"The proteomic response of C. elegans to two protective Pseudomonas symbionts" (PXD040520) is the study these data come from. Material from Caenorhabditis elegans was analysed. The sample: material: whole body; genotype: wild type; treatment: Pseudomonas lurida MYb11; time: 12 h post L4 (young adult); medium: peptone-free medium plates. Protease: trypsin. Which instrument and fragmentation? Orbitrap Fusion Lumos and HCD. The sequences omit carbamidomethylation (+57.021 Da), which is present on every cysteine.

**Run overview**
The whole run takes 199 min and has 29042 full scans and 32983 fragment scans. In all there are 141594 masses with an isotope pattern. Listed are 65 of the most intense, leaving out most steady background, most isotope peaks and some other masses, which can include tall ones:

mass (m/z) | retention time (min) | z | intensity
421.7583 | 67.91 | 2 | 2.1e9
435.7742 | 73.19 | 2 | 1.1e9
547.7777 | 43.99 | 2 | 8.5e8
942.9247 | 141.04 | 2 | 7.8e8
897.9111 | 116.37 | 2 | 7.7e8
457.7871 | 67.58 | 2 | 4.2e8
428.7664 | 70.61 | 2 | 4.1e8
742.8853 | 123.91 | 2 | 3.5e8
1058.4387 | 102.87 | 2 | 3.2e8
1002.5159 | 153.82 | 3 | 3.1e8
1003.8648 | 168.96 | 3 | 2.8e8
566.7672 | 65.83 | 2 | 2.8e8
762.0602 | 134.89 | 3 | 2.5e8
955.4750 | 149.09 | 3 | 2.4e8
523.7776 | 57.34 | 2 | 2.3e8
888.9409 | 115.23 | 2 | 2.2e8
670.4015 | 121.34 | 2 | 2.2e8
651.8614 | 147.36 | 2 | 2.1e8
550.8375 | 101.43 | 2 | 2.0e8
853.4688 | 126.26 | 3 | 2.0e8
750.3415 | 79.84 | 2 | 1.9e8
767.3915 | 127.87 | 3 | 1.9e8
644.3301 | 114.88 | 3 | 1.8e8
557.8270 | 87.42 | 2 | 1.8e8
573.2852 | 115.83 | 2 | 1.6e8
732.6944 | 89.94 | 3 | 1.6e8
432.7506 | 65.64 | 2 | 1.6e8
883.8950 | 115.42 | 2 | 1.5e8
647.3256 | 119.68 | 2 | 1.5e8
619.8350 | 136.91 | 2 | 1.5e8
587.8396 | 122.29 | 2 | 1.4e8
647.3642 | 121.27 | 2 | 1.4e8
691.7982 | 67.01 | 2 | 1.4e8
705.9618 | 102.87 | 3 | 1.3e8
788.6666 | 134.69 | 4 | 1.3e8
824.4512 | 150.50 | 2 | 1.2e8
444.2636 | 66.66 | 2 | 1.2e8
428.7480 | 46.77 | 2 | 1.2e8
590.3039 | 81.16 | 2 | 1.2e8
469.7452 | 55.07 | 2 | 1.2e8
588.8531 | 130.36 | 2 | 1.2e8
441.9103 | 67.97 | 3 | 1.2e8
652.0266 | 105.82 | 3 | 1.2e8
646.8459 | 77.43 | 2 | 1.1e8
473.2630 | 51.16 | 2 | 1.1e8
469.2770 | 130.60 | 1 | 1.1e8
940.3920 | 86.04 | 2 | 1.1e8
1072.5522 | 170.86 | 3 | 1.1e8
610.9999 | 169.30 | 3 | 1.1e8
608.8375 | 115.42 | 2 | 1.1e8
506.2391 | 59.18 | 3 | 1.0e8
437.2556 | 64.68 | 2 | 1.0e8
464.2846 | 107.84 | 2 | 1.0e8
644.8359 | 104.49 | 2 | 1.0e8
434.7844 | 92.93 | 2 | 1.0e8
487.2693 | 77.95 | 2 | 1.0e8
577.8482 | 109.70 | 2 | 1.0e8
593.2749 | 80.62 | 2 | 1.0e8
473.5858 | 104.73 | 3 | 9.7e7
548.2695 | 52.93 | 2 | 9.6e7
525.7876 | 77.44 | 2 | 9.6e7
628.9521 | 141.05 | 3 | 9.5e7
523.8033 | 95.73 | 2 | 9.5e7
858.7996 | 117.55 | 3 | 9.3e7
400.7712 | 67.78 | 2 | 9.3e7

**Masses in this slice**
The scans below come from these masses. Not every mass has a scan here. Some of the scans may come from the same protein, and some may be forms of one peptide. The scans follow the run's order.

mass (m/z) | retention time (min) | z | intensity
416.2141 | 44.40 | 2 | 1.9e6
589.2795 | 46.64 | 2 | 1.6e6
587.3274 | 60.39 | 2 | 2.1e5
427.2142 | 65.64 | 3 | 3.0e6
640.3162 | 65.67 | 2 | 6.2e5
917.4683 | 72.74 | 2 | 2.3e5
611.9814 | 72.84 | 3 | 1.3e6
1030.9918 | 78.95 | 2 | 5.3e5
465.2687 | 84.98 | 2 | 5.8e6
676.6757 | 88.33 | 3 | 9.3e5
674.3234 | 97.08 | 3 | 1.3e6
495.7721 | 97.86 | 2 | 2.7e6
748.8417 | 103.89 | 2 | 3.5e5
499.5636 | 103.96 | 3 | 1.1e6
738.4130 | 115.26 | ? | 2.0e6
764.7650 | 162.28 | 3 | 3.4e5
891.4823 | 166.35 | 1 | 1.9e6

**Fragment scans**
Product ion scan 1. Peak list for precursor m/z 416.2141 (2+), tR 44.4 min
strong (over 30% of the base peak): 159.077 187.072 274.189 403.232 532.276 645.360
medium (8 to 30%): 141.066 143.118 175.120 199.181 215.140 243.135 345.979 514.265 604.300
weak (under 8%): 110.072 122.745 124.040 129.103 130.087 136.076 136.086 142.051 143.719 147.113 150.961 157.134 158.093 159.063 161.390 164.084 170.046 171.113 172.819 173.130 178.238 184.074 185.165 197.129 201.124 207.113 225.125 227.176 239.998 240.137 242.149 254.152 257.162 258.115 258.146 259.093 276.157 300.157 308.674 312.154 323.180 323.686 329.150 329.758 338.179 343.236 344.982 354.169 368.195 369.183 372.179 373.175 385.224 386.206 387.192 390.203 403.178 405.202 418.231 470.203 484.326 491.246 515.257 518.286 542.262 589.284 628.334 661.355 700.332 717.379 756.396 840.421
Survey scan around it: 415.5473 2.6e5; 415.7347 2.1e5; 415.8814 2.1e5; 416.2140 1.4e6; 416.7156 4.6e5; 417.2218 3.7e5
Assignment: GELEEVR (uncertain) / GEIEEVR (uncertain)
Mass alone cannot separate the I and L versions.
From: Lamin-1 (lmn-1, Q21443) (or a close relative)
Fragment assignments for the leading candidate:
y1-NH3+: 158.09
a2+: 159.08
y1+: 175.12
b2+: 187.07
internal-EL-CO: 215.14
internal-EL-H2O: 225.13
internal-EL: 243.14
y2-NH3+: 257.16
internal-EE: 259.09
y2+: 274.19
b3+: 300.16
y5++: 323.18
internal-ELE-H2O: 354.17
internal-ELE: 372.18
y3-H2O+: 385.22
y3-NH3+: 386.21
y3+: 403.23
y4-H2O+: 514.27
y4+: 532.28
y5-NH3+: 628.33
y5+: 645.36
y6-H2O+: 756.40

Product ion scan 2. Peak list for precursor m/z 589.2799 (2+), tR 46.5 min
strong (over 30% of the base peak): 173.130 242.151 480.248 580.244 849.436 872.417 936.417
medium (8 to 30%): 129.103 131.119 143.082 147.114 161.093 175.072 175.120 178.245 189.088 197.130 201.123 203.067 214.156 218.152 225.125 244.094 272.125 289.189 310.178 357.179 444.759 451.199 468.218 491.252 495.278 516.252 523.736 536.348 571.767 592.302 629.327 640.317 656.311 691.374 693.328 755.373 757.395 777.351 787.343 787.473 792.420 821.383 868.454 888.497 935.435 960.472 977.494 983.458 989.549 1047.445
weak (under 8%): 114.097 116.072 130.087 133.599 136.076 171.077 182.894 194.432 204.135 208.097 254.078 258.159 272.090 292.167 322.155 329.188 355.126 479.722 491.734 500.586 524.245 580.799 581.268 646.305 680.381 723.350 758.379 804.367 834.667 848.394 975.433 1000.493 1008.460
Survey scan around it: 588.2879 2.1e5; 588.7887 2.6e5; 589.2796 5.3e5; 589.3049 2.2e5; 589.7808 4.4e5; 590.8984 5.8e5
Assignment: LQDQIEEM(ox)R (secure)
From: Lamin-1 (lmn-1, Q21443)
Fragment assignments:
y1+: 175.12
a2+: 214.16
b2-NH3+: 225.13
b2+: 242.15
y2-CH4SO+: 258.16
y2+: 322.16
a3+: 329.19
b3+: 357.18
y3+: 451.20
y8-H2O++: 523.74
y4+: 580.24
y5-CH4SO+: 629.33
y5+: 693.33
y6-NH3+: 804.37
y6+: 821.38
y7-CH4SO+: 872.42
y7+: 936.42
y8-NH3+: 1047.45

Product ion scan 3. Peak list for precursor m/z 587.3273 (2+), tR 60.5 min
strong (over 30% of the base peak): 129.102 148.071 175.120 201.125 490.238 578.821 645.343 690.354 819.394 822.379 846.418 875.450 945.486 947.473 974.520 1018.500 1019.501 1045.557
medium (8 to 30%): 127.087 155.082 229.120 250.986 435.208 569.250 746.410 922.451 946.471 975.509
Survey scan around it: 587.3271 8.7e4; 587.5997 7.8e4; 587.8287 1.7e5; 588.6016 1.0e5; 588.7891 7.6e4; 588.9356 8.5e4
Assignment: KAVEDETLLR (secure)
From: Lamin-1 (lmn-1, Q21443)
Fragment assignments:
y1+: 175.12
precursor-NH3++: 578.82
y6+: 746.41
y7+: 875.45
y8+: 974.52
y9+: 1045.56

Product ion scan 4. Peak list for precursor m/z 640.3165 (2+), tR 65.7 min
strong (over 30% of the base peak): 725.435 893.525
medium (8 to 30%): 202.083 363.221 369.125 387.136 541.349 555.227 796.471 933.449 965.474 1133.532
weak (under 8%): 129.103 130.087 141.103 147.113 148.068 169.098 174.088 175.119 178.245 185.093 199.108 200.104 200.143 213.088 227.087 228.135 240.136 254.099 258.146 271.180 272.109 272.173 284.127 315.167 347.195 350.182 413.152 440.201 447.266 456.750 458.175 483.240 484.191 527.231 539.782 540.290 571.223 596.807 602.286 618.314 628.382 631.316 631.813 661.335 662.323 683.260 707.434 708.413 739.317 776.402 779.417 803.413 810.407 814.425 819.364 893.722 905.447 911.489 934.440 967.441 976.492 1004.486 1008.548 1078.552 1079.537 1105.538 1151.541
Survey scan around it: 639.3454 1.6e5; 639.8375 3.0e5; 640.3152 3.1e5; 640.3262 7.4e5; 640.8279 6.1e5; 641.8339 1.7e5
Assignment: SNLADRFEAEK (secure)
From: Lamin-1 (lmn-1, Q21443)
Fragment assignments:
y1-H2O+: 129.10
y1-NH3+: 130.09
y1+: 147.11
a2+: 174.09
b2+: 202.08
y2-H2O+: 258.15
b3+: 315.17
y3+: 347.20
y8++: 483.24
y9++: 539.78
y10++: 596.81
precursor-H2O++: 631.32
precursor-NH3++: 631.81
y6+: 779.42
a8+: 905.45
b8+: 933.45
y8+: 965.47
a9+: 976.49
b9+: 1004.49
y9+: 1078.55
a10+: 1105.54
b10+: 1133.53

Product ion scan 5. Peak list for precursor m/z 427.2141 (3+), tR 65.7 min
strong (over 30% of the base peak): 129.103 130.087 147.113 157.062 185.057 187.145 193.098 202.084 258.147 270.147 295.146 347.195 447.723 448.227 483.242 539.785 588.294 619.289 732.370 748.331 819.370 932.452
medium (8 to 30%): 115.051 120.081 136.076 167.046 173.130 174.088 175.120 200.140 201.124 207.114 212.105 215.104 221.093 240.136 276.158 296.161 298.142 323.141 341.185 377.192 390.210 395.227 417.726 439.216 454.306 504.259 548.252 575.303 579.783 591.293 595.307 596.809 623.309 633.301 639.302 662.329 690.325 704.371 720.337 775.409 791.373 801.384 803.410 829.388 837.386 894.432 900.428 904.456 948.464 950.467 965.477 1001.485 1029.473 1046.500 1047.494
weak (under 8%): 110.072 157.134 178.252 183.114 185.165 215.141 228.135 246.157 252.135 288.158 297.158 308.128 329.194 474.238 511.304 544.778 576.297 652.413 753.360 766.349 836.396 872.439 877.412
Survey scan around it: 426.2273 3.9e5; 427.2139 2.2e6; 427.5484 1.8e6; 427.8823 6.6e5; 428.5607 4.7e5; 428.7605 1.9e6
The same neutral mass as scan 4, in a different charge state and at about the same time. Shared peaks include scan 4's b2+, y1+, y3+, y8+, y8++, y9++ and y10++.
Assignment: SNLADRFEAEK (secure)
From: Lamin-1 (lmn-1, Q21443)
Fragment assignments:
imm. F: 120.08
y1-H2O+: 129.10
y1-NH3+: 130.09
y1+: 147.11
a2+: 174.09
b2-NH3+: 185.06
b2+: 202.08
y2-H2O+: 258.15
y2+: 276.16
b3-H2O+: 297.16
b3-NH3+: 298.14
y3+: 347.20
y6++: 390.21
y7++: 447.72
y7++ isotope: 448.23
y8-H2O++: 474.24
y8++: 483.24
internal-RFEA: 504.26
y9++: 539.79
internal-DRFE: 548.25
y10-NH3++: 588.29
y10++: 596.81
y5+: 623.31
y7-NH3+: 877.41
y7+: 894.43
y8+: 965.48

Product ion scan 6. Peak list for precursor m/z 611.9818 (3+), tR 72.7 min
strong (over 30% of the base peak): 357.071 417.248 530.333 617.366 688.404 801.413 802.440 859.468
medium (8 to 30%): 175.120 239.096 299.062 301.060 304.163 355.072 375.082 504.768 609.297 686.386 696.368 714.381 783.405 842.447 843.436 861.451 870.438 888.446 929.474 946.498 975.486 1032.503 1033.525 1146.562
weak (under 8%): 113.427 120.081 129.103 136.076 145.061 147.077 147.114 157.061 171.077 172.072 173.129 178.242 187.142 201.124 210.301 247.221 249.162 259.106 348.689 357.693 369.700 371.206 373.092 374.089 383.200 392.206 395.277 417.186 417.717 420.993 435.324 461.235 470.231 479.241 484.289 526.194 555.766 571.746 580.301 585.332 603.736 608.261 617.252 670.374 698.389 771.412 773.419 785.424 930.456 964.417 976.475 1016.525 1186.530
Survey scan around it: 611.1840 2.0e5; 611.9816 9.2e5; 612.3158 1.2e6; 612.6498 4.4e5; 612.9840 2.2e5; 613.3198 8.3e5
Assignment: VRDLETSSSGNASLIER (secure)
From: Lamin-1 (lmn-1, Q21443)
Fragment assignments:
internal-SG: 145.06
internal-GN: 172.07
internal-SL-CO: 173.13
y1+: 175.12
internal-SL: 201.12
internal-SGN: 259.11
y2+: 304.16
b6-H2O++: 348.69
b6++: 357.69
b3+: 371.21
b7-H2O++: 392.21
y3+: 417.25
b9-H2O++: 479.24
b4+: 484.29
y4+: 530.33
b12++: 609.30
y5+: 617.37
a6+: 686.39
y6+: 688.40
b6-H2O+: 696.37
b6+: 714.38
a7+: 773.42
b7-H2O+: 783.41
y7-NH3+: 785.42
b7+: 801.41
y7+: 802.44
y8-NH3+: 842.45
y8+: 859.47
b8-H2O+: 870.44
b8+: 888.45
y9-NH3+: 929.47
y9+: 946.50
b9+: 975.49
b10+: 1032.50
y10+: 1033.53

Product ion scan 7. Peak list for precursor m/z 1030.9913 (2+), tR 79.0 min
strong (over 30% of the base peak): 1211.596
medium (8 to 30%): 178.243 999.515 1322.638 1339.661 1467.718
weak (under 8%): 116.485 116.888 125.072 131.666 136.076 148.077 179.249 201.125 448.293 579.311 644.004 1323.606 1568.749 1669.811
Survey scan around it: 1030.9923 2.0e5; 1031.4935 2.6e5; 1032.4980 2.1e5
Assignment: EVYTTQQPDGTYVTTTTR (probable)
From: MARVEL domain-containing protein (CELE_K04G2.9, Q21228)
Fragment assignments:
imm. Y: 136.08
a2+: 201.13
y5+: 579.31
y9+: 999.52
y11+: 1211.60
y12-NH3+: 1322.64
y12+: 1339.66
y13+: 1467.72
y14+: 1568.75
y15+: 1669.81

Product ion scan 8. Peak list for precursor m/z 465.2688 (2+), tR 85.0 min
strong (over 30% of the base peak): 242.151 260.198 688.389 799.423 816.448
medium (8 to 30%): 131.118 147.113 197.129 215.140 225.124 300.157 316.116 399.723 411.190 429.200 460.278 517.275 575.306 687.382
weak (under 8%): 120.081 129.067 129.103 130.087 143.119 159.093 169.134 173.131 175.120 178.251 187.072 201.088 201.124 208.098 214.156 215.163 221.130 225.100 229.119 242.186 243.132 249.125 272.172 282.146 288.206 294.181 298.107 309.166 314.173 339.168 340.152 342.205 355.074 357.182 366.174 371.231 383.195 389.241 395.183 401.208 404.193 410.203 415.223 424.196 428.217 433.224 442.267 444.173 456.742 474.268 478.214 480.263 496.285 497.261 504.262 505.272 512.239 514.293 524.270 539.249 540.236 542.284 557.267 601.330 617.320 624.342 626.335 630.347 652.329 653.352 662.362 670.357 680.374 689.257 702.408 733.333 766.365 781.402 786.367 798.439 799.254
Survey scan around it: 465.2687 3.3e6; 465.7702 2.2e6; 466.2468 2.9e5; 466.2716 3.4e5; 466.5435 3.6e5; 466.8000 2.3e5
Assignment: IQLDAELK (secure)
From: Lamin-1 (lmn-1, Q21443)
Fragment assignments:
y1-H2O+: 129.10
y1-NH3+: 130.09
y1+: 147.11
internal-DA: 187.07
internal-AE: 201.09
internal-LD-CO: 201.12
a2+: 214.16
b2-NH3+: 225.12
internal-LD: 229.12
b2+: 242.15
y2-H2O+: 242.19
y2+: 260.20
internal-DAE-H2O: 298.11
internal-AEL: 314.17
internal-DAE: 316.12
y3-H2O+: 371.23
y3+: 389.24
y7-H2O++: 399.72
internal-QLDA: 428.22
internal-LDAE: 429.20
y4-H2O+: 442.27
y4+: 460.28
b5-NH3+: 524.27
y5+: 575.31
b6-H2O+: 652.33
y6+: 688.39
y7-H2O+: 798.44
y7-NH3+: 799.42
y7+: 816.45
Likely interfering peptide: EIGLLNDR, charge 2, m/z 465.26; its peaks: y1+ 175.12, b3+ 300.16, y3+ 404.19, y4+ 517.28, y6+ 687.38

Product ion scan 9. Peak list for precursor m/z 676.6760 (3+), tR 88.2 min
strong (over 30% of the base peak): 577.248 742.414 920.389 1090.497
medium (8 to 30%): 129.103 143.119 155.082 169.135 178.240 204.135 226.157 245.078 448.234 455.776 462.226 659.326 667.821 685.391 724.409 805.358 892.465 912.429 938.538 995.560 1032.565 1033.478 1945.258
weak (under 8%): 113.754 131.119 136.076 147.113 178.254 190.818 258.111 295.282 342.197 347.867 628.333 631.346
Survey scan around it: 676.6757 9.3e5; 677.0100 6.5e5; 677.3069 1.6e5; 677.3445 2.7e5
Assignment: LNKETVGPVGIDEVDEEGK (secure)
From: Lamin-1 (lmn-1, Q21443)
Fragment assignments:
y1-H2O+: 129.10
y1+: 147.11
internal-GP: 155.08
y2+: 204.14
internal-DE: 245.08
y4+: 462.23
y5+: 577.25
b6+: 685.39
b7-H2O+: 724.41
b7+: 742.41
y7+: 805.36
y8+: 920.39
b9+: 938.54
b10+: 995.56
y9+: 1033.48
y10+: 1090.50

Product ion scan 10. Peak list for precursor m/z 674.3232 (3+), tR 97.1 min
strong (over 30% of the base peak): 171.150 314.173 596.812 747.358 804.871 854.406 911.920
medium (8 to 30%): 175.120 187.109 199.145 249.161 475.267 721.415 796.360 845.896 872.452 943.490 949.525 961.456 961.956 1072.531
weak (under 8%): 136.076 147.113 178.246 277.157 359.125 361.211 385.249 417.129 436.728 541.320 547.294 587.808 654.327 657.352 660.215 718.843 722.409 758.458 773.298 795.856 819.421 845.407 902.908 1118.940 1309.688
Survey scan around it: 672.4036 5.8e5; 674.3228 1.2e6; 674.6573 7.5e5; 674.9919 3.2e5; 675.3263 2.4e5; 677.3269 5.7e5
Assignment: VVDVN(deam)GEDQDIDYLNRR (secure)
From: Lamin-1 (lmn-1, Q21443)
Fragment assignments:
imm. Y: 136.08
a2+: 171.15
y1+: 175.12
b2+: 199.15
internal-YL-CO: 249.16
internal-YL: 277.16
b3+: 314.17
internal-DQD: 359.13
y5++: 361.21
internal-N(deam)GED: 417.13
y7++: 475.27
y4-NH3+: 541.32
y9-H2O++: 587.81
y9++: 596.81
y10++: 654.33
y11++: 718.84
y5+: 721.42
y12++: 747.36
y13-NH3++: 796.36
y13++: 804.87
y6-NH3+: 819.42
y14-H2O++: 845.41
y14-NH3++: 845.90
y14++: 854.41
y15-H2O++: 902.91
y15++: 911.92
y7+: 949.53
y16++: 961.46
y16++ isotope: 961.96

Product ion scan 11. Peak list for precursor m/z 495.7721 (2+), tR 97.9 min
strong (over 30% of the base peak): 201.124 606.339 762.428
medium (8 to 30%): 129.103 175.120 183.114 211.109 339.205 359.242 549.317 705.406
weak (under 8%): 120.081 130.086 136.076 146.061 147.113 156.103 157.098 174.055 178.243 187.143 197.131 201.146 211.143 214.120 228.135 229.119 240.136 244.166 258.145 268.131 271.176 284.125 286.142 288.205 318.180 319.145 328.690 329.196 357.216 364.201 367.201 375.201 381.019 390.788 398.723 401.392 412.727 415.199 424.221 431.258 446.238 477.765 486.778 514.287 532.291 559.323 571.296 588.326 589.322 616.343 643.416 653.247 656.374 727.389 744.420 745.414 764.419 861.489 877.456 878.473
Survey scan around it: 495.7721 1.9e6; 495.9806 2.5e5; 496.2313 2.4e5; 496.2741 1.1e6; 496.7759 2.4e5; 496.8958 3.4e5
Assignment: LNFGLAAER (probable)
From: Triokinase/FMN cyclase (CELE_W02H5.8, Q9N5C4)
Fragment assignments:
imm. F: 120.08
y1+: 175.12
b2-NH3+: 211.11
b2+: 228.14
b3+: 375.20
b4-NH3+: 415.20
y4+: 446.24
y5+: 559.32
b6+: 616.34
y8+: 877.46

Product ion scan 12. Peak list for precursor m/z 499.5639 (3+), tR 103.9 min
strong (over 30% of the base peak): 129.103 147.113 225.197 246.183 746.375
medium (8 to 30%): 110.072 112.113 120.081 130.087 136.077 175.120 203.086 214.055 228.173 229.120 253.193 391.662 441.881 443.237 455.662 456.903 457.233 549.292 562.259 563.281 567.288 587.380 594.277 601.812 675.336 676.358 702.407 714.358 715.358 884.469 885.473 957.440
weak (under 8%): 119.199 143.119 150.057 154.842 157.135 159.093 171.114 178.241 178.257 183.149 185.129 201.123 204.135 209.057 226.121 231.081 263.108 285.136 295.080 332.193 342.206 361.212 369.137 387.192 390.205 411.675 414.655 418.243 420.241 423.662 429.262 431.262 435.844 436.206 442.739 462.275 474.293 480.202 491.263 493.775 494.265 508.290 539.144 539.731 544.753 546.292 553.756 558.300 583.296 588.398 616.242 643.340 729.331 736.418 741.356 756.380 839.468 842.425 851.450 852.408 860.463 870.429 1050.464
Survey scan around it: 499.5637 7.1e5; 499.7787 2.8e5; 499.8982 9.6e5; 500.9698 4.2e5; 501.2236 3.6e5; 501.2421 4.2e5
Assignment: M(ox)M(ox)SEFHDLLDVK (secure)
From: Lamin-1 (lmn-1, Q21443)
Fragment assignments:
imm. H: 110.07
imm. F: 120.08
y1-H2O+: 129.10
y1-NH3+: 130.09
y1+: 147.11
y2-H2O+: 228.17
b2-CH4SO+: 231.08
y2+: 246.18
b2+: 295.08
internal-DLL: 342.21
y3+: 361.21
y7++: 420.24
b7++: 455.66
internal-DLLD: 457.23
y4+: 474.29
y8++: 493.78
y9-H2O++: 549.29
y9++: 558.30
y5+: 587.38
y10++: 601.81
y11++: 675.34
y6+: 702.41
y7+: 839.47

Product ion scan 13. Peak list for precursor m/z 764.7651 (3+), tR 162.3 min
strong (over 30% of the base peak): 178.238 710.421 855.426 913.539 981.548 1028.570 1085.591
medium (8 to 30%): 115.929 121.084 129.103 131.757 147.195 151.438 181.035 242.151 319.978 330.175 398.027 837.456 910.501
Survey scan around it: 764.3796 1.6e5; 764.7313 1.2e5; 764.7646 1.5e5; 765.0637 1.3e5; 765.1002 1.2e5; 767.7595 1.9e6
Assignment: LQLQQVEAALLGDPTNVELLK (probable)
From: Tudor domain-containing protein (smr-1, Q95Y51)
Fragment assignments:
y1-H2O+: 129.10
b2+: 242.15
b6+: 710.42
b8+: 910.50
y8+: 913.54
b9+: 981.55
y9+: 1028.57
y10+: 1085.59

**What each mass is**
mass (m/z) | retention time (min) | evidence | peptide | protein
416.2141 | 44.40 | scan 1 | GELEEVR (I or L uncertain) | lmn-1 (or a close relative)
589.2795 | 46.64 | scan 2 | LQDQIEEM(ox)R | lmn-1
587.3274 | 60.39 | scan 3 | KAVEDETLLR | lmn-1
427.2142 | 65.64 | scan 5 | SNLADRFEAEK | lmn-1
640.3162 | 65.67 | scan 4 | SNLADRFEAEK | lmn-1
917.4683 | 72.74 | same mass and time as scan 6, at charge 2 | VRDLETSSSGNASLIER | lmn-1
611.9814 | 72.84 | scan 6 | VRDLETSSSGNASLIER | lmn-1
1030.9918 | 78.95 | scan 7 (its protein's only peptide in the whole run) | EVYTTQQPDGTYVTTTTR | MARVEL domain-containing protein (Q21228) (rests on one peptide)
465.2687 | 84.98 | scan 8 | IQLDAELK | lmn-1
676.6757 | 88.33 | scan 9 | LNKETVGPVGIDEVDEEGK | lmn-1
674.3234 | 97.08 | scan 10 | VVDVN(deam)GEDQDIDYLNRR | lmn-1
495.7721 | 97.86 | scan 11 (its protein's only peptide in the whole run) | LNFGLAAER | Triokinase/FMN cyclase (Q9N5C4) (rests on one peptide)
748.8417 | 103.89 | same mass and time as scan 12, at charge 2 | M(ox)M(ox)SEFHDLLDVK | lmn-1
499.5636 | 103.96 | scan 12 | M(ox)M(ox)SEFHDLLDVK | lmn-1
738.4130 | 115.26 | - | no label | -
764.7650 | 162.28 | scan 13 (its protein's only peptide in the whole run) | LQLQQVEAALLGDPTNVELLK | smr-1 (rests on one peptide)
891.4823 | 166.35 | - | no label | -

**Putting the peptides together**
- Scans 1, 2, 3, 4, 5, 6, 8, 9, 10 and 12: 9 peptides of Lamin-1 (lmn-1, Q21443). These scans cover residues 89-99, 195-204, 227-233, 255-263, 306-322, 355-374, 420-436 and 439-457 of its 566 residues. 1 of the peptides could also come from a close relative.